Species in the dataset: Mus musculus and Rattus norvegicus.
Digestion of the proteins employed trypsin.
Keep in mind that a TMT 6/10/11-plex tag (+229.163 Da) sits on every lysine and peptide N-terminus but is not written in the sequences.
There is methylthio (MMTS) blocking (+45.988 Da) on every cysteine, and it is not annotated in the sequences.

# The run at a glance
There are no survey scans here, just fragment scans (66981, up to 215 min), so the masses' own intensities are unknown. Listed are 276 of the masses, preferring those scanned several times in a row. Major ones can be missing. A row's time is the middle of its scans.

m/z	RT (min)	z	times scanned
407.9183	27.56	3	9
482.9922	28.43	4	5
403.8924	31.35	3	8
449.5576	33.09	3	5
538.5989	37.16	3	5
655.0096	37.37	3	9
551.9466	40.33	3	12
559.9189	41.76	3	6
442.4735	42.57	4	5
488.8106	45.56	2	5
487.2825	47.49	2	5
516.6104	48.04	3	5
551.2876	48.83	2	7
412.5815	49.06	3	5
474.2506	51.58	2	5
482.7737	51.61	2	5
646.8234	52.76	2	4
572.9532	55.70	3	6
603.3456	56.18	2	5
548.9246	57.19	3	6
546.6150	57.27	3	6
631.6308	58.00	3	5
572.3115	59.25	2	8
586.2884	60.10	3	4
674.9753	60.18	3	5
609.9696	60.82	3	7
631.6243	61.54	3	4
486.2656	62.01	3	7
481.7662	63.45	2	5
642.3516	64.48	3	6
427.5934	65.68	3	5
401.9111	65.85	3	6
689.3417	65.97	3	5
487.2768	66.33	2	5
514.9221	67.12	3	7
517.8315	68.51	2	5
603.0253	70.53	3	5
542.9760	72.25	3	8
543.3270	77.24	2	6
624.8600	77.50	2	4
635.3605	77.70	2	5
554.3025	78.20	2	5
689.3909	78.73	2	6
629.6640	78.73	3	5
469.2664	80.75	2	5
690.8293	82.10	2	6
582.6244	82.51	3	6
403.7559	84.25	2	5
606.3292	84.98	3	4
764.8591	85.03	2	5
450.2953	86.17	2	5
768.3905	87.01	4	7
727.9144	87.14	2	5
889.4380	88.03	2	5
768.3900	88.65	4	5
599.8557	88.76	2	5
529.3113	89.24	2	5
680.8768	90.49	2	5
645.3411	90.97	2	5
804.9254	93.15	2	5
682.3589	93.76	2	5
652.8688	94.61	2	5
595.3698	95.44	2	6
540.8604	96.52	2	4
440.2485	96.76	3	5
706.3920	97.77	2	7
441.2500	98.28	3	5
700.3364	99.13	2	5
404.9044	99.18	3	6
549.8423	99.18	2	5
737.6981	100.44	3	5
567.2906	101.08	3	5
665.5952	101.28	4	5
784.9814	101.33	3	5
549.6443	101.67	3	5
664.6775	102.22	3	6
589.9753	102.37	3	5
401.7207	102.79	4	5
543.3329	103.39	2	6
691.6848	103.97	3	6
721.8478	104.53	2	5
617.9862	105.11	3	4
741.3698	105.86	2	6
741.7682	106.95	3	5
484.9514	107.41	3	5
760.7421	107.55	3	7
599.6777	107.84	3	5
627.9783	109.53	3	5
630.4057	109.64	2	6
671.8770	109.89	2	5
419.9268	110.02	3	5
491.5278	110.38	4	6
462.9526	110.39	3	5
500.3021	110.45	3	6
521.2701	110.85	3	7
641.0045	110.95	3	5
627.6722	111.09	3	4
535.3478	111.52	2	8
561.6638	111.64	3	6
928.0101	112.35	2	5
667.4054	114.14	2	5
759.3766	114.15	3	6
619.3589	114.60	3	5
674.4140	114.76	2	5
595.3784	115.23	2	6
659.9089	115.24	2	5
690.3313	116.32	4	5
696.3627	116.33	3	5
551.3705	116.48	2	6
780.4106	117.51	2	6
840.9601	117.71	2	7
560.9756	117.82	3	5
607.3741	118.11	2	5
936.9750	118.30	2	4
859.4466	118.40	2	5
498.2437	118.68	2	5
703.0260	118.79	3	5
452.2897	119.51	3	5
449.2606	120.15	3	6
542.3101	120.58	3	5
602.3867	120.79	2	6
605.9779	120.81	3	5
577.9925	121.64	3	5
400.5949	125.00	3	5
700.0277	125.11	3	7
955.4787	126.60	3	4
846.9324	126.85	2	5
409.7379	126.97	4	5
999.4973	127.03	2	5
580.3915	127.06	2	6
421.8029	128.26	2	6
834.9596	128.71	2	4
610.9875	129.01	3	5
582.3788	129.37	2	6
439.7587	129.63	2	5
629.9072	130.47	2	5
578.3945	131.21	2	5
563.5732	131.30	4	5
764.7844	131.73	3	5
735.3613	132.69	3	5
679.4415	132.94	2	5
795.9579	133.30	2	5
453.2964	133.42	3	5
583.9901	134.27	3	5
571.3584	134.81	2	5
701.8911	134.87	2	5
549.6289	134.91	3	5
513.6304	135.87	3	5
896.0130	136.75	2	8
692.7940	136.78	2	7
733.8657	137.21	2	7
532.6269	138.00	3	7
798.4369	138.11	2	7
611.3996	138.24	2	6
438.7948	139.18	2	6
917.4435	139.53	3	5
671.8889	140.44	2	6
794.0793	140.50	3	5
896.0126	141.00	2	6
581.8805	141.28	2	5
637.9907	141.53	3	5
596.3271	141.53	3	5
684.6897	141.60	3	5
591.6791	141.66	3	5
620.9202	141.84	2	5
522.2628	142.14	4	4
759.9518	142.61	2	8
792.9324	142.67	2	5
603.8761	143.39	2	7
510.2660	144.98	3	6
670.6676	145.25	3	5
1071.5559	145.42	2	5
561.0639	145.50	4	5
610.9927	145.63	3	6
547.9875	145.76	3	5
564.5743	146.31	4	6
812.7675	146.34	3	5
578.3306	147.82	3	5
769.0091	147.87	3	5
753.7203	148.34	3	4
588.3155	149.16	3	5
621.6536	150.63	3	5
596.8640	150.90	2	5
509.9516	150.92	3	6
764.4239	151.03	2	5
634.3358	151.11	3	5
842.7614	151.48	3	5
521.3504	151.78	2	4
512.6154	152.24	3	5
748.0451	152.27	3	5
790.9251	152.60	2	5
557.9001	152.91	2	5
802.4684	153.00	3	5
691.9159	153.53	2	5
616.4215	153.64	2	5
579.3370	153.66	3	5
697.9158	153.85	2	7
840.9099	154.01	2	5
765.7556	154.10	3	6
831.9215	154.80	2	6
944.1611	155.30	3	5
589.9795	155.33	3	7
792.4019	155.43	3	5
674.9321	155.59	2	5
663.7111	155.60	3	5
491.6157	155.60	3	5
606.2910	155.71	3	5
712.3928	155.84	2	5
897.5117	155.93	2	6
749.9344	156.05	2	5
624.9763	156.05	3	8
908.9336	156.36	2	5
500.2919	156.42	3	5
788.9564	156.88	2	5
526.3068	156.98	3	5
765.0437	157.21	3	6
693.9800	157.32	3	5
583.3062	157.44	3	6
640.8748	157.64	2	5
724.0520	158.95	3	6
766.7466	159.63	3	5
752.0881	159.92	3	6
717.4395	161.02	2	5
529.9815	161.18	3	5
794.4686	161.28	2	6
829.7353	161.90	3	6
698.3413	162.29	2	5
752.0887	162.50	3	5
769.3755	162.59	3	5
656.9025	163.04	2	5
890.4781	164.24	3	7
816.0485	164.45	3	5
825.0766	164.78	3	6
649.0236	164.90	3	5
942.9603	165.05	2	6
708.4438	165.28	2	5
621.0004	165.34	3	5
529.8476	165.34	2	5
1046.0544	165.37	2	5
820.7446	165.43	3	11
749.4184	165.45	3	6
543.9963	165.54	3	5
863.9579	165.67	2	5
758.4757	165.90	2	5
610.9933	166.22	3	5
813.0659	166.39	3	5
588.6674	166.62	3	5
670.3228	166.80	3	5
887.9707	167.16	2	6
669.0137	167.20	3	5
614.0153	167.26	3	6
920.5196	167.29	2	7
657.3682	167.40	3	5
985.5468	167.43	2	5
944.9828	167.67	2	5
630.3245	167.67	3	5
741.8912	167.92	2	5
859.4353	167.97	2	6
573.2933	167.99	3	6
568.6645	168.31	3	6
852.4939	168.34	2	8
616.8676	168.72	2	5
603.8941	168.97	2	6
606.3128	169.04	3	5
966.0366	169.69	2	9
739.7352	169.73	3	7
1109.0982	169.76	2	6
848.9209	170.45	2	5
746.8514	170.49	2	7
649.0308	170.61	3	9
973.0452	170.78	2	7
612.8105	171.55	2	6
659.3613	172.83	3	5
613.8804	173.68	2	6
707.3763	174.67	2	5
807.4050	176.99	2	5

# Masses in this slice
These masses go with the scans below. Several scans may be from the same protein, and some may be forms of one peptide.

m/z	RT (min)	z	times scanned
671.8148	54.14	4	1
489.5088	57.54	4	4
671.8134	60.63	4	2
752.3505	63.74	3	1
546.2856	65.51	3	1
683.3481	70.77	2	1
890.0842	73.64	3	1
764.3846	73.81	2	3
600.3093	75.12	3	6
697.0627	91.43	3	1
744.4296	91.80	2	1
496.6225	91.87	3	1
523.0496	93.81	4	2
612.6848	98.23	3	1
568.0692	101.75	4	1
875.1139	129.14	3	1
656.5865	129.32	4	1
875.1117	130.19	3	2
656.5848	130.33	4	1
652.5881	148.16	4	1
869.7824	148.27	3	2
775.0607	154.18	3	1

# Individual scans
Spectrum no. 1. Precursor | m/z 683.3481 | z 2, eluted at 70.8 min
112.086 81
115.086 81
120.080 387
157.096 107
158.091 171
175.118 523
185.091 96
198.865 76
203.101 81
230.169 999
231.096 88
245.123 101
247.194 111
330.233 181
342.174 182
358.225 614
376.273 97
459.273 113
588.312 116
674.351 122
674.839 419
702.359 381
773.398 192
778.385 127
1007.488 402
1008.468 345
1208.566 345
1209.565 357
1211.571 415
Proposed peptide: QTENAFSPSR
P(correct): 0.99
Also possible: none
Marked peaks:
| m/z | ion |
|---|---|
| 112.086 | imm. R-NH3 |
| 120.080 | imm. F |
| 157.096 | internal-SP-CO |
| 158.091 | y1-NH3+ |
| 175.118 | y1+ |
| 185.091 | internal-SP |
| 203.101 | internal-TE-CO |
| 230.169 | tag ion |
| 231.096 | internal-TE |
| 245.123 | y2-NH3+ |
| 330.233 | a1+ |
| 342.174 | y3-NH3+ |
| 358.225 | b1+ |
| 459.273 | b2+ |
| 588.312 | b3+ |
| 674.351 | prec-H2O++ |
| 674.839 | prec-NH3++ |
| 702.359 | b4+ |
| 773.398 | b5+ |
| 778.385 | y7+ |
| 1007.488 | b7+ |
| 1008.468 | y9+ |

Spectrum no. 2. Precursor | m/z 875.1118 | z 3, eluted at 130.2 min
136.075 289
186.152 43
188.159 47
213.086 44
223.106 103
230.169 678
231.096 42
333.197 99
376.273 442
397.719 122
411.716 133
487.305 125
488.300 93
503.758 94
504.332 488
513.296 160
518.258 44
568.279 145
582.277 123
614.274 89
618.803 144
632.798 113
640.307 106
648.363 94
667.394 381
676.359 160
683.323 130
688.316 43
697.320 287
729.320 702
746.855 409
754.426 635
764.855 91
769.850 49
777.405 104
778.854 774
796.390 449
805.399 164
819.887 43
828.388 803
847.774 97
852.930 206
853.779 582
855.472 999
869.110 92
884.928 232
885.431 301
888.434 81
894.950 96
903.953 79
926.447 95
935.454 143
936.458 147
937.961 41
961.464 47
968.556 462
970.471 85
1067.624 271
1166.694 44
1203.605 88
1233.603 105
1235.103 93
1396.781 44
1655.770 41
Proposed peptide: SGRYEM[Oxidation]EETEVVITSYQK
P(correct): 0.99
Also possible: none
Marked peaks:
| m/z | ion |
|---|---|
| 136.075 | imm. Y |
| 213.086 | internal-ET-H2O |
| 230.169 | tag ion |
| 231.096 | internal-ET |
| 376.273 | y1+ |
| 411.716 | b5++ |
| 487.305 | y2-NH3+ |
| 504.332 | y2+ |
| 513.296 | b3-NH3+ |
| 614.274 | b8++ |
| 667.394 | y3+ |
| 676.359 | b4-NH3+ |
| 729.320 | b10++ |
| 754.426 | y4+ |
| 769.850 | b11-H2O++ |
| 778.854 | b11++ |
| 805.399 | b5-NH3+ |
| 828.388 | b12++ |
| 853.779 | prec-CH4SO+++ |
| 855.472 | y5+ |
| 869.110 | prec-H2O+++ |
| 884.928 | b13++ |
| 885.431 | b13++ isotope |
| 926.447 | b14-H2O++ |
| 935.454 | b14++ |
| 968.556 | y6+ |
| 1067.624 | y7+ |
| 1166.694 | y8+ |
| 1396.781 | y10+ |
| 1655.770 | b12+ |

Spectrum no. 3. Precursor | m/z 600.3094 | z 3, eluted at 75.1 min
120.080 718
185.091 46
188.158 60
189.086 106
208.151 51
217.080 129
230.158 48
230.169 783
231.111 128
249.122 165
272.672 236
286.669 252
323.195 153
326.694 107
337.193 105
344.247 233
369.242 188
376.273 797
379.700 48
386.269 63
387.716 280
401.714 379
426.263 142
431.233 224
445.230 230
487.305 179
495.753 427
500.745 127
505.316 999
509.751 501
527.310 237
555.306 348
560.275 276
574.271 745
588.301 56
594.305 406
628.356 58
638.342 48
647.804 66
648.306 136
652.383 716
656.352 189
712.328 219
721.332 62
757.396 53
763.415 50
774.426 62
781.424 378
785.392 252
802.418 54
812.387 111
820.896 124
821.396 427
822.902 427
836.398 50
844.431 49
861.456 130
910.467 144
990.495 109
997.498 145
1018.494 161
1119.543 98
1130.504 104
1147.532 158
Proposed peptide: RGETESEEFEK
P(correct): 0.99
Also possible: none
Marked peaks:
| m/z | ion |
|---|---|
| 120.080 | imm. F |
| 189.086 | internal-ES-CO |
| 217.080 | internal-ES |
| 230.169 | tag ion |
| 286.669 | b3++ |
| 326.694 | y3++ |
| 337.193 | b4++ |
| 376.273 | y1+ |
| 386.269 | b1+ |
| 401.714 | b5++ |
| 426.263 | b2-NH3+ |
| 445.230 | b6++ |
| 487.305 | y2-H2O+ |
| 500.745 | b7-H2O++ |
| 505.316 | y2+ |
| 509.751 | b7++ |
| 555.306 | b3-NH3+ |
| 574.271 | b8++ |
| 594.305 | prec-H2O+++ |
| 647.804 | b9++ |
| 652.383 | y3+ |
| 656.352 | b4-NH3+ |
| 712.328 | b10++ |
| 763.415 | y4-H2O+ |
| 774.426 | a5+ |
| 781.424 | y4+ |
| 785.392 | b5-NH3+ |
| 802.418 | b5+ |
| 910.467 | y5+ |
| 990.495 | a7+ |
| 997.498 | y6+ |
| 1018.494 | b7+ |
| 1119.543 | a8+ |
| 1130.504 | b8-NH3+ |
| 1147.532 | b8+ |

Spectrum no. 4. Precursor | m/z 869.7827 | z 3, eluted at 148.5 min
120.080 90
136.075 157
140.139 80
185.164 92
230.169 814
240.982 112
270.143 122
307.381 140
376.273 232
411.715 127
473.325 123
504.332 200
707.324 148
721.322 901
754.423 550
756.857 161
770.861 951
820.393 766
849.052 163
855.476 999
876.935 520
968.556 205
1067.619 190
Relative to scan 2, this peptide measures about 15.99 Da lighter. The peaks in common include that scan's b5++, y1+, y2+, y4+, y5+, y6+ and y7+. Shifted by that mass, divided by the ion's charge: that scan's b10++ to 721.322, b11++ to 770.861, b12++ to 820.393, b13++ to 876.935.
Proposed peptide: SGRYEMEETEVVITSYQK
P(correct): 0.90
Also possible: none
Marked peaks:
| m/z | ion |
|---|---|
| 136.075 | imm. Y |
| 230.169 | tag ion |
| 376.273 | y1+ |
| 411.715 | b5++ |
| 504.332 | y2+ |
| 721.322 | b10++ |
| 754.423 | y4+ |
| 770.861 | b11++ |
| 820.393 | b12++ |
| 855.476 | y5+ |
| 876.935 | b13++ |
| 968.556 | y6+ |
| 1067.619 | y7+ |

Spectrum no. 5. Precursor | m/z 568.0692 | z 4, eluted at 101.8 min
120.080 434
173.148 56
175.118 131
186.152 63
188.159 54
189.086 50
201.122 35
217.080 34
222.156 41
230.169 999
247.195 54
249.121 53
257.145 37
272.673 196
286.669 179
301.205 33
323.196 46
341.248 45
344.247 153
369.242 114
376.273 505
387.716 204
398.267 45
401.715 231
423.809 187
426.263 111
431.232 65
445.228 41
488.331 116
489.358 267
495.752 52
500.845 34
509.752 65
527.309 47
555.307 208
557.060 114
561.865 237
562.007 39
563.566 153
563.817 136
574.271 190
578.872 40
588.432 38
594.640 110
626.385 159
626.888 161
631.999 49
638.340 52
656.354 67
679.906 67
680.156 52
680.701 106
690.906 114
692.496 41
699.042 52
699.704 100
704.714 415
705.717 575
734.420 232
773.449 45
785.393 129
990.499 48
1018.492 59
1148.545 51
Against scan 3, the neutral mass is about 470.34 Da heavier. Recurring here: that scan's b3++, b5++, b6++, b7+, b7++, b8++ and y1+. Moved by the same mass, divided by the ion's charge: that scan's y3++ to 561.865 (y5++ here).
Proposed peptide: RGETESEEFEKLK
P(correct): 0.99
Also possible: none
Marked peaks:
| m/z | ion |
|---|---|
| 120.080 | imm. F |
| 189.086 | internal-ES-CO |
| 217.080 | internal-ES |
| 230.169 | tag ion |
| 286.669 | b3++ |
| 376.273 | y1+ |
| 401.715 | b5++ |
| 423.809 | y3++ |
| 426.263 | b2-NH3+ |
| 445.228 | b6++ |
| 488.331 | y4++ |
| 489.358 | y2+ |
| 509.752 | b7++ |
| 555.307 | b3-NH3+ |
| 561.865 | y5++ |
| 563.566 | prec-H2O++++ |
| 563.817 | prec-NH3++++ |
| 574.271 | b8++ |
| 626.385 | y6++ |
| 626.888 | y6++ isotope |
| 631.999 | b12+++ |
| 656.354 | b4-NH3+ |
| 690.906 | y7++ |
| 734.420 | y8++ |
| 785.393 | b5-NH3+ |
| 990.499 | a7+ |
| 1018.492 | b7+ |

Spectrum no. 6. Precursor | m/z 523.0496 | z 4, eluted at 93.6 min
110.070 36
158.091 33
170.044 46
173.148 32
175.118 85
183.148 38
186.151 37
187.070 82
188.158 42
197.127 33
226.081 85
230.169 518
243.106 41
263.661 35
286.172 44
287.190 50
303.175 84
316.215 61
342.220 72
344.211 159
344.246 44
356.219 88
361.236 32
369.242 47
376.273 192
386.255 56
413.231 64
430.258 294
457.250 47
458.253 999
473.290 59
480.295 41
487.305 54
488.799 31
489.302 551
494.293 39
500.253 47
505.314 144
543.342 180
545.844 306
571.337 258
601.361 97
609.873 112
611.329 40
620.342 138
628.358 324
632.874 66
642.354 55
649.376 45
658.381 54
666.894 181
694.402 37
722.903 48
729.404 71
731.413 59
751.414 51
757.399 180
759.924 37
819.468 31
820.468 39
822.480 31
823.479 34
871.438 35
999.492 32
Proposed peptide: GGNLGENQIKDEK
P(correct): 0.99
Also possible: none
Marked peaks:
| m/z | ion |
|---|---|
| 187.070 | internal-GE |
| 230.169 | tag ion |
| 243.106 | internal-NQ |
| 287.190 | b1+ |
| 316.215 | a2+ |
| 344.211 | b2+ |
| 376.273 | y1+ |
| 430.258 | a3+ |
| 458.253 | b3+ |
| 473.290 | internal-KD |
| 480.295 | y4-H2O++ |
| 487.305 | y2-H2O+ |
| 489.302 | y4++ |
| 505.314 | y2+ |
| 543.342 | a4+ |
| 545.844 | y5++ |
| 571.337 | b4+ |
| 601.361 | y6-NH3++ |
| 609.873 | y6++ |
| 611.329 | b5-NH3+ |
| 620.342 | y3+ |
| 628.358 | b5+ |
| 658.381 | y7-NH3++ |
| 666.894 | y7++ |
| 722.903 | y8-NH3++ |
| 729.404 | a6+ |
| 731.413 | y8++ |
| 751.414 | y9-NH3++ |
| 757.399 | b6+ |
| 759.924 | y9++ |
| 871.438 | b7+ |
| 999.492 | b8+ |

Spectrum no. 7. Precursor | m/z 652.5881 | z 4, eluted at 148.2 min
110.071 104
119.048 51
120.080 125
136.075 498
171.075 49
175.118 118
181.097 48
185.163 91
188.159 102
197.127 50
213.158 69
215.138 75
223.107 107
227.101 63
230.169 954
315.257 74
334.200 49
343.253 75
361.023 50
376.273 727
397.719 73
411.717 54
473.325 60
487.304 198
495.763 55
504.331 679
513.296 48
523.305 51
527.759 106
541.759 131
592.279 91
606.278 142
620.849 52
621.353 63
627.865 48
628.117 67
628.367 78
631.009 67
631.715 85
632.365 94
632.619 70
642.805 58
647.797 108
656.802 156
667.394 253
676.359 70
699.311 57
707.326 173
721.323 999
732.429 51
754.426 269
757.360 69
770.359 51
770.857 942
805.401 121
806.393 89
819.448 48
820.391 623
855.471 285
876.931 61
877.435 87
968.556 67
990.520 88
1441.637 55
The same neutral mass as scan 4, in a different charge state and at about the same time. Shared peaks include that scan's b11++, b12++, b13++, y1+, y2+, y4+, y5+ and y6+.
Proposed peptide: SGRYEMEETEVVITSYQK
P(correct): 0.99
Also possible: none
Marked peaks:
| m/z | ion |
|---|---|
| 136.075 | imm. Y |
| 185.163 | internal-VI-CO |
| 197.127 | internal-IT-H2O |
| 213.158 | internal-VI |
| 215.138 | internal-IT |
| 230.169 | tag ion |
| 334.200 | y3++ |
| 376.273 | y1+ |
| 411.717 | b5++ |
| 487.304 | y2-NH3+ |
| 504.331 | y2+ |
| 513.296 | b3-NH3+ |
| 541.759 | b7++ |
| 606.278 | b8++ |
| 647.797 | b9-H2O++ |
| 656.802 | b9++ |
| 667.394 | y3+ |
| 676.359 | b4-NH3+ |
| 721.323 | b10++ |
| 754.426 | y4+ |
| 770.857 | b11++ |
| 805.401 | b5-NH3+ |
| 820.391 | b12++ |
| 855.471 | y5+ |
| 876.931 | b13++ |
| 877.435 | b13++ isotope |
| 968.556 | y6+ |
| 1441.637 | b10+ |

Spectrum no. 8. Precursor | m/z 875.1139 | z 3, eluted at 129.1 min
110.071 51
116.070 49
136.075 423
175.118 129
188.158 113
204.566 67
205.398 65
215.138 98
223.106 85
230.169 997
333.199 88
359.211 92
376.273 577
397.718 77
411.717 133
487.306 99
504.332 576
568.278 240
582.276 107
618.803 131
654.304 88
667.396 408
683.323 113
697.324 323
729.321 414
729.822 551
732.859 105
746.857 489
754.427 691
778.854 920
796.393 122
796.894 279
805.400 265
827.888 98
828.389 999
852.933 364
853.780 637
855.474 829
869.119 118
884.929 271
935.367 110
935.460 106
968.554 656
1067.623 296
Same precursor as scan 2. Shared peaks include scan 2's b14++, y1+, y2+, y3+, y4+, y5+, y6+ and y7+.
Proposed peptide: SGRYEM[Oxidation]EETEVVITSYQK
P(correct): 0.99
Also possible: none
Marked peaks:
| m/z | ion |
|---|---|
| 136.075 | imm. Y |
| 215.138 | internal-IT |
| 230.169 | tag ion |
| 376.273 | y1+ |
| 411.717 | b5++ |
| 487.306 | y2-NH3+ |
| 504.332 | y2+ |
| 667.396 | y3+ |
| 729.321 | b10++ |
| 729.822 | b10++ isotope |
| 754.427 | y4+ |
| 778.854 | b11++ |
| 805.400 | b5-NH3+ |
| 828.389 | b12++ |
| 853.780 | prec-CH4SO+++ |
| 855.474 | y5+ |
| 884.929 | b13++ |
| 935.460 | b14++ |
| 968.554 | y6+ |
| 1067.623 | y7+ |

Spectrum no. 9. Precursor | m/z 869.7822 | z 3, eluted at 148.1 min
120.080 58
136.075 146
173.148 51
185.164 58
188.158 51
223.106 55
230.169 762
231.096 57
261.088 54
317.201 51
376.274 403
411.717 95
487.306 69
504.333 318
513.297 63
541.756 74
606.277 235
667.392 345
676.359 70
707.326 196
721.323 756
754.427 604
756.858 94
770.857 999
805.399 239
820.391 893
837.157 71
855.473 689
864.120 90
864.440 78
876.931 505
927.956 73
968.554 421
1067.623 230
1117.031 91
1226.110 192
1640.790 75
The same neutral mass as scan 7, at another charge and at about the same time. The peaks in common include scan 7's b12++, b13++, y1+, y2+, y3+, y4+, y5+ and y6+.
Proposed peptide: SGRYEMEETEVVITSYQK
P(correct): 0.99
Also possible: none
Marked peaks:
| m/z | ion |
|---|---|
| 136.075 | imm. Y |
| 230.169 | tag ion |
| 231.096 | internal-ET |
| 261.088 | internal-EM |
| 317.201 | b1+ |
| 376.274 | y1+ |
| 411.717 | b5++ |
| 487.306 | y2-NH3+ |
| 504.333 | y2+ |
| 513.297 | b3-NH3+ |
| 541.756 | b7++ |
| 606.277 | b8++ |
| 667.392 | y3+ |
| 676.359 | b4-NH3+ |
| 721.323 | b10++ |
| 754.427 | y4+ |
| 770.857 | b11++ |
| 805.399 | b5-NH3+ |
| 820.391 | b12++ |
| 855.473 | y5+ |
| 876.931 | b13++ |
| 968.554 | y6+ |
| 1067.623 | y7+ |

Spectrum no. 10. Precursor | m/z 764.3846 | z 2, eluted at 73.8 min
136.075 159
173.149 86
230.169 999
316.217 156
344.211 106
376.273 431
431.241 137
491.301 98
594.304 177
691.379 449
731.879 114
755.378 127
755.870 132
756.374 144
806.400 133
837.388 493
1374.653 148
Proposed peptide: NSYQDAEDK
P(correct): 0.99
Also possible: none
Marked peaks:
| m/z | ion |
|---|---|
| 136.075 | imm. Y |
| 230.169 | tag ion |
| 316.217 | a1+ |
| 344.211 | b1+ |
| 376.273 | y1+ |
| 431.241 | b2+ |
| 491.301 | y2+ |
| 594.304 | b3+ |
| 691.379 | y4+ |
| 755.378 | prec-H2O++ |
| 755.870 | prec-NH3++ |
| 756.374 | prec-NH3++ isotope |
| 806.400 | y5+ |
| 837.388 | b5+ |

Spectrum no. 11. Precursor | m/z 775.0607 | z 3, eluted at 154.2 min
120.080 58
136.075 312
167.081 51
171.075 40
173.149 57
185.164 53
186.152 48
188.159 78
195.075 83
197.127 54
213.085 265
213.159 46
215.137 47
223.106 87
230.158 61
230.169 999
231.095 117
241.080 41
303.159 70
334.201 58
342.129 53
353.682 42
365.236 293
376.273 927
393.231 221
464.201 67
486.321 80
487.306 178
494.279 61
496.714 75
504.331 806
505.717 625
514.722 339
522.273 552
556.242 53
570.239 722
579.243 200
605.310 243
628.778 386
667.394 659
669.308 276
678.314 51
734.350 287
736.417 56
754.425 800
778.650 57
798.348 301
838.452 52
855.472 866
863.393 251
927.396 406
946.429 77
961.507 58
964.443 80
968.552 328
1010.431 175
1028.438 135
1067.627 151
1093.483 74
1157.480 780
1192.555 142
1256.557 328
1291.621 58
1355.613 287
Against scan 2, this peptide measures about 300.15 Da lighter. Recurring here: that scan's y1+, y2+, y3+, y4+, y5+, y6+ and y7+. Shifted by that mass: scan 2's b12+ to 1355.613 (b9+ here).
Proposed peptide: YEM[Oxidation]EETEVVITSYQK
P(correct): 0.99
Also possible: none
Marked peaks:
| m/z | ion |
|---|---|
| 136.075 | imm. Y |
| 185.164 | internal-VI-CO |
| 197.127 | internal-IT-H2O |
| 213.085 | internal-ET-H2O |
| 213.159 | internal-VI |
| 215.137 | internal-IT |
| 230.169 | tag ion |
| 231.095 | internal-ET |
| 334.201 | y3++ |
| 365.236 | a1+ |
| 376.273 | y1+ |
| 393.231 | b1+ |
| 486.321 | y2-H2O+ |
| 487.306 | y2-NH3+ |
| 494.279 | a2+ |
| 504.331 | y2+ |
| 522.273 | b2+ |
| 605.310 | b3-CH4SO+ |
| 667.394 | y3+ |
| 669.308 | b3+ |
| 734.350 | b4-CH4SO+ |
| 736.417 | y4-H2O+ |
| 754.425 | y4+ |
| 798.348 | b4+ |
| 838.452 | y5-NH3+ |
| 855.472 | y5+ |
| 863.393 | b5-CH4SO+ |
| 927.396 | b5+ |
| 964.443 | b6-CH4SO+ |
| 968.552 | y6+ |
| 1010.431 | b6-H2O+ |
| 1028.438 | b6+ |
| 1067.627 | y7+ |
| 1093.483 | b7-CH4SO+ |
| 1157.480 | b7+ |
| 1192.555 | b8-CH4SO+ |
| 1256.557 | b8+ |
| 1291.621 | b9-CH4SO+ |
| 1355.613 | b9+ |

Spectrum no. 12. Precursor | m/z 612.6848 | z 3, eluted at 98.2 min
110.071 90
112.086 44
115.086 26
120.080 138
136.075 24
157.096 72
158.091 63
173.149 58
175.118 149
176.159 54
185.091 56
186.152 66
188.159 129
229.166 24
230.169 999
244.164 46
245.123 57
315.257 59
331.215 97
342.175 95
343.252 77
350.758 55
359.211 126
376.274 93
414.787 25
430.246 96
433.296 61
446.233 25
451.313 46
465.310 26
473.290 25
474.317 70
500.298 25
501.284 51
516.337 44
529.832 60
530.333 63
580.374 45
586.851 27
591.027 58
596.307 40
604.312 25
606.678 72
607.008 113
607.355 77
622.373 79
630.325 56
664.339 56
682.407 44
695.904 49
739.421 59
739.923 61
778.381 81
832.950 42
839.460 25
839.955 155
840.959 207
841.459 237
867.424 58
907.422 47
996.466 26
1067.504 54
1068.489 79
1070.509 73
Proposed peptide: LKQTENAFSPSR
P(correct): 0.90
Also possible: none
Marked peaks:
| m/z | ion |
|---|---|
| 112.086 | imm. R-NH3 |
| 120.080 | imm. F |
| 158.091 | y1-NH3+ |
| 175.118 | y1+ |
| 230.169 | tag ion |
| 245.123 | y2-NH3+ |
| 315.257 | a1+ |
| 342.175 | y3-NH3+ |
| 343.252 | b1+ |
| 350.758 | b2++ |
| 414.787 | b3++ |
| 446.233 | y4+ |
| 465.310 | b4++ |
| 529.832 | b5++ |
| 530.333 | b5++ isotope |
| 586.851 | b6++ |
| 606.678 | prec-H2O+++ |
| 607.008 | prec-NH3+++ |
| 622.373 | b7++ |
| 664.339 | y6+ |
| 695.904 | b8++ |
| 739.421 | b9++ |
| 739.923 | b9++ isotope |
| 778.381 | y7+ |
| 907.422 | y8+ |

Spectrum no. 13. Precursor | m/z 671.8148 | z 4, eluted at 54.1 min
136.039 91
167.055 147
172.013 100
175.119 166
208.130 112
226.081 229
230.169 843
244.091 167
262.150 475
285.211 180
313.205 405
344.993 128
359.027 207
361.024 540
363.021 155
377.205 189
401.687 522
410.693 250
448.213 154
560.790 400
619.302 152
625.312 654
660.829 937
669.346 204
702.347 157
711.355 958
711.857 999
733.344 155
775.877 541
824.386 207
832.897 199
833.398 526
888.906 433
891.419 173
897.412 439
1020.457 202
Proposed peptide: M[Oxidation]QNNSAENETAEGEEKGESR
P(correct): 0.99
Also possible: none
Marked peaks:
| m/z | ion |
|---|---|
| 175.119 | y1+ |
| 226.081 | internal-EN-H2O |
| 230.169 | tag ion |
| 244.091 | internal-EN |
| 262.150 | y2+ |
| 377.205 | b1+ |
| 448.213 | y4+ |
| 560.790 | y8++ |
| 619.302 | b3+ |
| 625.312 | y9++ |
| 660.829 | y10++ |
| 669.346 | b4-CH4SO+ |
| 702.347 | y11-H2O++ |
| 711.355 | y11++ |
| 711.857 | y11++ isotope |
| 733.344 | b4+ |
| 775.877 | y12++ |
| 824.386 | y13-NH3++ |
| 832.897 | y13++ |
| 888.906 | y14-NH3++ |
| 891.419 | b6+ |
| 897.412 | y14++ |
| 1020.457 | b7+ |

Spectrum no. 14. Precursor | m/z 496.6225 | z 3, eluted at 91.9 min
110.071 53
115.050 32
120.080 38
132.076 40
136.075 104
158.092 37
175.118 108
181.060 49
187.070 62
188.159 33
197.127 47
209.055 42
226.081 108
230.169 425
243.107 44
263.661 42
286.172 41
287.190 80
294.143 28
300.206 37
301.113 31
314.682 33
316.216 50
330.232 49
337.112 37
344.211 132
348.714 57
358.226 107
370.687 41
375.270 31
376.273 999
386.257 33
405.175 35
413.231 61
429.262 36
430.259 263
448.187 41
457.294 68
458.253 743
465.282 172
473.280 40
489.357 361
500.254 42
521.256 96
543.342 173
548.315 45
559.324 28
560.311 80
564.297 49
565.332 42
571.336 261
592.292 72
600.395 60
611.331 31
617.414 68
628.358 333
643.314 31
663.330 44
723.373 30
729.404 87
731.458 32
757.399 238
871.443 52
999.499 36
Compared with scan 6, this peptide measures about 601.32 Da lighter. Shared peaks include that scan's b2+, b3+, b4+, b5+, b6+, b7+, b8+ and y1+.
Proposed peptide: GGNLGENQIK
P(correct): 0.99
Also possible: none
Marked peaks:
| m/z | ion |
|---|---|
| 187.070 | internal-GE |
| 230.169 | tag ion |
| 243.107 | internal-NQ |
| 287.190 | b1+ |
| 301.113 | internal-GEN |
| 316.216 | a2+ |
| 344.211 | b2+ |
| 376.273 | y1+ |
| 430.259 | a3+ |
| 458.253 | b3+ |
| 489.357 | y2+ |
| 543.342 | a4+ |
| 571.336 | b4+ |
| 611.331 | b5-NH3+ |
| 617.414 | y3+ |
| 628.358 | b5+ |
| 729.404 | a6+ |
| 731.458 | y4+ |
| 757.399 | b6+ |
| 871.443 | b7+ |
| 999.499 | b8+ |

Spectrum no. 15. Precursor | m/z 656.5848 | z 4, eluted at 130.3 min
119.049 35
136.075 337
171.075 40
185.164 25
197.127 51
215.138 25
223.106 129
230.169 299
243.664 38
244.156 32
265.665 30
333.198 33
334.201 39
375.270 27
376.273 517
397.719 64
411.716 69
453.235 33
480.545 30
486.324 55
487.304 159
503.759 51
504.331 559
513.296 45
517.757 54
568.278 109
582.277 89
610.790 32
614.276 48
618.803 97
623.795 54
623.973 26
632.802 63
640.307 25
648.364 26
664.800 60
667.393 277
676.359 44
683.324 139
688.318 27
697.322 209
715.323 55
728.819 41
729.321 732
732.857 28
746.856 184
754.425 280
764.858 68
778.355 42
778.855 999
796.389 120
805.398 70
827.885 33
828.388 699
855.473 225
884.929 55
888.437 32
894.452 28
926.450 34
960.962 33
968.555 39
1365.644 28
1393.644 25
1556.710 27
The same neutral mass as scan 2, at another charge and at about the same time. Shared peaks include that scan's b12++, b13++, y1+, y2+, y3+, y4+, y5+ and y6+.
Proposed peptide: SGRYEM[Oxidation]EETEVVITSYQK
P(correct): 0.99
Also possible: none
Marked peaks:
| m/z | ion |
|---|---|
| 136.075 | imm. Y |
| 197.127 | internal-IT-H2O |
| 215.138 | internal-IT |
| 230.169 | tag ion |
| 244.156 | y2-NH3++ |
| 265.665 | b3++ |
| 334.201 | y3++ |
| 376.273 | y1+ |
| 411.716 | b5++ |
| 486.324 | y2-H2O+ |
| 487.304 | y2-NH3+ |
| 504.331 | y2+ |
| 513.296 | b3-NH3+ |
| 614.276 | b8++ |
| 648.364 | y9++ |
| 664.800 | b9++ |
| 667.393 | y3+ |
| 676.359 | b4-NH3+ |
| 729.321 | b10++ |
| 754.425 | y4+ |
| 778.855 | b11++ |
| 805.398 | b5-NH3+ |
| 828.388 | b12++ |
| 855.473 | y5+ |
| 884.929 | b13++ |
| 926.450 | b14-H2O++ |
| 968.555 | y6+ |
| 1393.644 | b10-CH4SO+ |
| 1556.710 | b11+ |

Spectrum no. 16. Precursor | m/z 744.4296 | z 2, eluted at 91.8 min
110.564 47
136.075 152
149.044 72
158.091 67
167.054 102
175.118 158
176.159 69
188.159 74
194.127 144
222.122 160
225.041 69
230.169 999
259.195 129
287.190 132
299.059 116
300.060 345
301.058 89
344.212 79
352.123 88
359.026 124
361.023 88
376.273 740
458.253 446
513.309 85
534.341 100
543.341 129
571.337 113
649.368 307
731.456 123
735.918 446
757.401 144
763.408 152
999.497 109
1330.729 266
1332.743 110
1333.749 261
The same neutral mass as scan 14, in a different charge state and at about the same time. Shared peaks include that scan's b1+, b2+, b3+, b4+, b6+, b8+, y1+ and y4+.
Proposed peptide: GGNLGENQIK
P(correct): 0.99
Also possible: none
Marked peaks:
| m/z | ion |
|---|---|
| 230.169 | tag ion |
| 259.195 | a1+ |
| 287.190 | b1+ |
| 344.212 | b2+ |
| 376.273 | y1+ |
| 458.253 | b3+ |
| 543.341 | a4+ |
| 571.337 | b4+ |
| 731.456 | y4+ |
| 735.918 | prec-NH3++ |
| 757.401 | b6+ |
| 999.497 | b8+ |

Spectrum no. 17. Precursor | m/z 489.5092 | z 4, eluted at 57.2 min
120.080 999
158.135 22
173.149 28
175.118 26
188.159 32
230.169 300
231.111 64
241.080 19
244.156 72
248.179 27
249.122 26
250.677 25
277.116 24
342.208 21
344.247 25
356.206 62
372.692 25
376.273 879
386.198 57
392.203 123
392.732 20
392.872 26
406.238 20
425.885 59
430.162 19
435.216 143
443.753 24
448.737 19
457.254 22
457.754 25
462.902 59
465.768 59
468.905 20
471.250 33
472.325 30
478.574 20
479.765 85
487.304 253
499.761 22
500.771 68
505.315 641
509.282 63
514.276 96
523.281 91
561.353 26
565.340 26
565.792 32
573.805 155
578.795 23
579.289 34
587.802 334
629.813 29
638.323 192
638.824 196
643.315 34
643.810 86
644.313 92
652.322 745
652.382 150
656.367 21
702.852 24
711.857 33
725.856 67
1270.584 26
Relative to scan 3, the neutral mass is about 156.10 Da heavier. Shared peaks include that scan's y1+, y2+ and y3+. Shifted by that mass, divided by the ion's charge: scan 3's b5++ to 479.765 (b6++ here), b6++ to 523.281 (b7++ here), b7++ to 587.802 (b8++ here), b8++ to 652.322 (b9++ here), b9++ to 725.856 (b10++ here).
Proposed peptide: RRGETESEEFEK
P(correct): 0.99
Also possible: none
Marked peaks:
| m/z | ion |
|---|---|
| 120.080 | imm. F |
| 230.169 | tag ion |
| 244.156 | y2-H2O++ |
| 249.122 | internal-EF-CO |
| 277.116 | internal-EF |
| 356.206 | b4-NH3++ |
| 376.273 | y1+ |
| 392.203 | b8+++ |
| 406.238 | b5-H2O++ |
| 435.216 | b9+++ |
| 471.250 | b6-NH3++ |
| 479.765 | b6++ |
| 487.304 | y2-H2O+ |
| 505.315 | y2+ |
| 514.276 | b7-H2O++ |
| 523.281 | b7++ |
| 578.795 | b8-H2O++ |
| 579.289 | b8-NH3++ |
| 587.802 | b8++ |
| 643.315 | b9-H2O++ |
| 643.810 | b9-NH3++ |
| 644.313 | b9-NH3++ isotope |
| 652.322 | b9++ |
| 652.382 | y3+ |
| 725.856 | b10++ |

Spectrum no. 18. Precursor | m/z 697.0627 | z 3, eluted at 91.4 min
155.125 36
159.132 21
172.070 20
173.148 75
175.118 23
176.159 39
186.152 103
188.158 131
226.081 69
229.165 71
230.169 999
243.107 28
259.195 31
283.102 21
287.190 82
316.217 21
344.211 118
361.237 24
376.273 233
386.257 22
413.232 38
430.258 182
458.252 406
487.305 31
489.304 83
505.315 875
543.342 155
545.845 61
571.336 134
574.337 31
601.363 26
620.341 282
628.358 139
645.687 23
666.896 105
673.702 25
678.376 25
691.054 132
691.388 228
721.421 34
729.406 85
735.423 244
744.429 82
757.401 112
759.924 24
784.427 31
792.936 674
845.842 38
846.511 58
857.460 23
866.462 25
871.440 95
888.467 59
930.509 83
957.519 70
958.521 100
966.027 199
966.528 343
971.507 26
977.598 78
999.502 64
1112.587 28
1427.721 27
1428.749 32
The same neutral mass as scan 6, at another charge, but 2 min earlier. Recurring here: scan 6's b8+, y1+, y2+, y3+, y4++, y5++, y7++ and y9++.
Proposed peptide: GGNLGENQIKDEK
P(correct): 0.99
Also possible: none
Marked peaks:
| m/z | ion |
|---|---|
| 172.070 | internal-GN |
| 230.169 | tag ion |
| 243.107 | internal-NQ |
| 259.195 | a1+ |
| 287.190 | b1+ |
| 316.217 | a2+ |
| 344.211 | b2+ |
| 376.273 | y1+ |
| 430.258 | a3+ |
| 458.252 | b3+ |
| 487.305 | y2-H2O+ |
| 489.304 | y4++ |
| 505.315 | y2+ |
| 543.342 | a4+ |
| 545.845 | y5++ |
| 571.336 | b4+ |
| 601.363 | y6-NH3++ |
| 620.341 | y3+ |
| 628.358 | b5+ |
| 666.896 | y7++ |
| 691.054 | prec-H2O+++ |
| 691.388 | prec-NH3+++ |
| 729.406 | a6+ |
| 735.423 | b10++ |
| 757.401 | b6+ |
| 759.924 | y9++ |
| 784.427 | b11-NH3++ |
| 792.936 | b11++ |
| 857.460 | b12++ |
| 871.440 | b7+ |
| 971.507 | a8+ |
| 977.598 | y4+ |
| 999.502 | b8+ |
| 1112.587 | b9+ |

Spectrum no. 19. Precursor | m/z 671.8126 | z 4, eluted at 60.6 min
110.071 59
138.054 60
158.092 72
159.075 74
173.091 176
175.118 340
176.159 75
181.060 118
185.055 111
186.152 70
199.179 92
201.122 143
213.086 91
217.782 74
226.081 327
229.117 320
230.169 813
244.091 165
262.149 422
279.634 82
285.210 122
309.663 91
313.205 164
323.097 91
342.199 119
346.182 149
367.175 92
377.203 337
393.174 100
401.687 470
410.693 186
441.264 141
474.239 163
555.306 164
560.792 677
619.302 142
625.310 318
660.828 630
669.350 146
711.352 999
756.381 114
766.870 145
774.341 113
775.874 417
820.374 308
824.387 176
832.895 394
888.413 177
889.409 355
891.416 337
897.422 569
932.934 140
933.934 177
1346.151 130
Same precursor as scan 13, but 6 min later. Recurring here: that scan's y2+, y8++, y9++, y10++, y11++, y12++, y13++ and y14++.
Proposed peptide: M[Oxidation]QNNSAENETAEGEEKGESR
P(correct): 0.99
Also possible: none
Marked peaks:
| m/z | ion |
|---|---|
| 158.092 | y1-NH3+ |
| 159.075 | internal-SA |
| 173.091 | internal-TA |
| 175.118 | y1+ |
| 226.081 | internal-EN-H2O |
| 230.169 | tag ion |
| 244.091 | internal-EN |
| 262.149 | y2+ |
| 377.203 | b1+ |
| 441.264 | b2-CH4SO+ |
| 555.306 | b3-CH4SO+ |
| 560.792 | y8++ |
| 619.302 | b3+ |
| 625.310 | y9++ |
| 660.828 | y10++ |
| 669.350 | b4-CH4SO+ |
| 711.352 | y11++ |
| 756.381 | b5-CH4SO+ |
| 766.870 | y12-H2O++ |
| 775.874 | y12++ |
| 820.374 | b5+ |
| 824.387 | y13-NH3++ |
| 832.895 | y13++ |
| 888.413 | y14-H2O++ |
| 891.416 | b6+ |
| 897.422 | y14++ |
| 932.934 | y15++ |

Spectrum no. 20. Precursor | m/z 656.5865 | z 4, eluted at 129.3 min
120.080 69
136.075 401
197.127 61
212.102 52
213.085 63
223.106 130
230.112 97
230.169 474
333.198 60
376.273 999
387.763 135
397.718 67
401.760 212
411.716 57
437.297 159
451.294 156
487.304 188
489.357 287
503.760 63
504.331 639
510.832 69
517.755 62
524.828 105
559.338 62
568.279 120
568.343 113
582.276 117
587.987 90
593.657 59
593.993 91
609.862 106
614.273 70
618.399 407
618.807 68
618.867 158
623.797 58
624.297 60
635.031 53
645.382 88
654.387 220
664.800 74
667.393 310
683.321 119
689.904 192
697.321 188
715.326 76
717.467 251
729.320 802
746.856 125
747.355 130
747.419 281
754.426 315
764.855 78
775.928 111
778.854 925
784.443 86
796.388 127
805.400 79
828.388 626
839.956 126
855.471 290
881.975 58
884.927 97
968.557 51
Same neutral mass as scan 8, at another charge and at about the same time. Shared peaks include scan 8's b12++, b13++, y1+, y2+, y3+, y4+, y5+ and y6+.
Proposed peptide: SGRYEM[Oxidation]EETEVVITSYQK
P(correct): 0.99
Also possible: none
Marked peaks:
| m/z | ion |
|---|---|
| 136.075 | imm. Y |
| 230.169 | tag ion |
| 376.273 | y1+ |
| 411.716 | b5++ |
| 487.304 | y2-NH3+ |
| 504.331 | y2+ |
| 614.273 | b8++ |
| 664.800 | b9++ |
| 667.393 | y3+ |
| 729.320 | b10++ |
| 754.426 | y4+ |
| 778.854 | b11++ |
| 805.400 | b5-NH3+ |
| 828.388 | b12++ |
| 855.471 | y5+ |
| 884.927 | b13++ |
| 968.557 | y6+ |

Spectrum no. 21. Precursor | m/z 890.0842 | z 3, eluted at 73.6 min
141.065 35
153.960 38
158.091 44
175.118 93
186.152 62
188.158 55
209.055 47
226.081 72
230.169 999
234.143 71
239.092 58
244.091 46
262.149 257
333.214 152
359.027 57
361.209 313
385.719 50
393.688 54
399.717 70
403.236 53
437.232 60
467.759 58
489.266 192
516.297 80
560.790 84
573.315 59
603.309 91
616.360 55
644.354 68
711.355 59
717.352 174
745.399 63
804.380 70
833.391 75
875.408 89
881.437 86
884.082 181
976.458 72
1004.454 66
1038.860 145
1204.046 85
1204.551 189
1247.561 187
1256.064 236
Compared with scan 19, the neutral mass is about 15.99 Da lighter. The peaks in common include scan 19's y1+, y2+, y8++ and y11++. Moved by the same mass: that scan's b1+ to 361.209, b3+ to 603.309, b5+ to 804.380, b6+ to 875.408.
Proposed peptide: MQNNSAENETAEGEEKGESR
P(correct): 0.99
Also possible: none
Marked peaks:
| m/z | ion |
|---|---|
| 158.091 | y1-NH3+ |
| 175.118 | y1+ |
| 226.081 | internal-EN-H2O |
| 230.169 | tag ion |
| 244.091 | internal-EN |
| 262.149 | y2+ |
| 333.214 | a1+ |
| 361.209 | b1+ |
| 403.236 | y5++ |
| 467.759 | y6++ |
| 489.266 | b2+ |
| 560.790 | y8++ |
| 603.309 | b3+ |
| 711.355 | y11++ |
| 717.352 | b4+ |
| 804.380 | b5+ |
| 875.408 | b6+ |
| 884.082 | prec-H2O+++ |
| 976.458 | y16++ |
| 1004.454 | b7+ |
| 1204.046 | b18++ |
| 1204.551 | b18++ isotope |
| 1247.561 | b9+ |

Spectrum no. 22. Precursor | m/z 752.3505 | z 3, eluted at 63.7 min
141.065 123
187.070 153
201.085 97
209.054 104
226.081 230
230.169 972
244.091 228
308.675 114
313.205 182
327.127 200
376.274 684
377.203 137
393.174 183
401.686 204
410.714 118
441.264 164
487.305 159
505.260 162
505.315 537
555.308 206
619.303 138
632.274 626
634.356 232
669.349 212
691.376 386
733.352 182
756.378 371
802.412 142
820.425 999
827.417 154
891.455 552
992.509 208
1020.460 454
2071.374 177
Relative to scan 19, the neutral mass is about 429.19 Da lighter. Shared peaks include that scan's b1+ and b3+. Moved by the same mass, divided by the ion's charge: scan 19's y9++ to 410.714 (y5++ here).
Proposed peptide: M[Oxidation]QNNSAENETAEGEEK
P(correct): 0.99
Also possible: none
Marked peaks:
| m/z | ion |
|---|---|
| 187.070 | internal-EG |
| 201.085 | internal-AE |
| 226.081 | internal-EN-H2O |
| 230.169 | tag ion |
| 244.091 | internal-EN |
| 308.675 | y3-H2O++ |
| 376.274 | y1+ |
| 377.203 | b1+ |
| 410.714 | y5++ |
| 441.264 | b2-CH4SO+ |
| 487.305 | y2-H2O+ |
| 505.260 | b2+ |
| 505.315 | y2+ |
| 555.308 | b3-CH4SO+ |
| 619.303 | b3+ |
| 634.356 | y3+ |
| 669.349 | b4-CH4SO+ |
| 691.376 | y4+ |
| 733.352 | b4+ |
| 756.378 | b5-CH4SO+ |
| 802.412 | y5-H2O+ |
| 820.425 | y5+ |
| 827.417 | b6-CH4SO+ |
| 891.455 | y6+ |
| 992.509 | y7+ |
| 1020.460 | b7+ |

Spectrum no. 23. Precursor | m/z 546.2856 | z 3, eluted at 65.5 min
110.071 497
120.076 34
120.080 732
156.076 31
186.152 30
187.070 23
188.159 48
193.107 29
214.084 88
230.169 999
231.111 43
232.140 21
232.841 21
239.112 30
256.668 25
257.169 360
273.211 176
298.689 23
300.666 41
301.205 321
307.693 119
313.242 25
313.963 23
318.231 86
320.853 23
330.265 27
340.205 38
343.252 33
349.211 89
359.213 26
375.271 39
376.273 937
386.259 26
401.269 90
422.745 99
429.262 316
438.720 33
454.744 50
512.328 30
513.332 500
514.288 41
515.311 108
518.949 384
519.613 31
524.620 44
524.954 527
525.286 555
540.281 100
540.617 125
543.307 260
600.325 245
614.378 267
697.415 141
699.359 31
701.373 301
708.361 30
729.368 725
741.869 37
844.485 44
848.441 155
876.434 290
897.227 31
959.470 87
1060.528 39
Proposed peptide: AQNGEFM[Oxidation]THK
P(correct): 0.99
Also possible: none
Marked peaks:
| m/z | ion |
|---|---|
| 110.071 | imm. H |
| 120.080 | imm. F |
| 187.070 | internal-GE |
| 230.169 | tag ion |
| 239.112 | internal-TH |
| 257.169 | y2++ |
| 273.211 | a1+ |
| 298.689 | y3-H2O++ |
| 301.205 | b1+ |
| 307.693 | y3++ |
| 376.273 | y1+ |
| 401.269 | a2+ |
| 422.745 | y5-CH4SO++ |
| 429.262 | b2+ |
| 454.744 | y5++ |
| 513.332 | y2+ |
| 515.311 | a3+ |
| 524.954 | prec-CH4SO+++ |
| 525.286 | prec-CH4SO+++ isotope |
| 540.281 | prec-H2O+++ |
| 540.617 | prec-H2O+++ isotope |
| 543.307 | b3+ |
| 600.325 | b4+ |
| 614.378 | y3+ |
| 697.415 | y4-CH4SO+ |
| 701.373 | a5+ |
| 729.368 | b5+ |
| 844.485 | y5-CH4SO+ |
| 848.441 | a6+ |
| 876.434 | b6+ |
| 959.470 | b7-CH4SO+ |

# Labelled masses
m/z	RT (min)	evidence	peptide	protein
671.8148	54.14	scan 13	M[Oxidation]QNNSAENETAEGEEKGESR	Cald1
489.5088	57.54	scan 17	RRGETESEEFEK	Cald1
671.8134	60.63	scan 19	M[Oxidation]QNNSAENETAEGEEKGESR	Cald1
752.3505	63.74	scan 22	M[Oxidation]QNNSAENETAEGEEK	Cald1
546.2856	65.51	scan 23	AQNGEFM[Oxidation]THK	Cald1
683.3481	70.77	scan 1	QTENAFSPSR	Cald1
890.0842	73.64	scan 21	MQNNSAENETAEGEEKGESR	Cald1
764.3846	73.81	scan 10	NSYQDAEDK	Cald1
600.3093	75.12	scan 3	RGETESEEFEK	Cald1
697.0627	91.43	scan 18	GGNLGENQIKDEK	Cald1
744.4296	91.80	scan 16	GGNLGENQIK	Cald1
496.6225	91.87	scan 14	GGNLGENQIK	Cald1
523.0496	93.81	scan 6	GGNLGENQIKDEK	Cald1
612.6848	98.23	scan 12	LKQTENAFSPSR	Cald1
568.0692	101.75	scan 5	RGETESEEFEKLK	Cald1
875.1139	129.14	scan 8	SGRYEM[Oxidation]EETEVVITSYQK	Cald1
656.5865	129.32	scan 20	SGRYEM[Oxidation]EETEVVITSYQK	Cald1
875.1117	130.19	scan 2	SGRYEM[Oxidation]EETEVVITSYQK	Cald1
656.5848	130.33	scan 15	SGRYEM[Oxidation]EETEVVITSYQK	Cald1
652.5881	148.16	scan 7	SGRYEMEETEVVITSYQK	Cald1
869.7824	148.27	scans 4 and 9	SGRYEMEETEVVITSYQK	Cald1
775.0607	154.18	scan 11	YEM[Oxidation]EETEVVITSYQK	Cald1

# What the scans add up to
- Scans 1, 2, 3, 4, 5, 6, 7, 8, 9, 10, 11, 12, 13, 14, 15, 16, 17, 18, 19, 20, 21, 22 and 23: 13 peptides of Non-muscle caldesmon (Cald1, Q62736, Rattus norvegicus). These scans cover residues 131-177, 193-205, 231-252 and 281-294 of its 531 residues.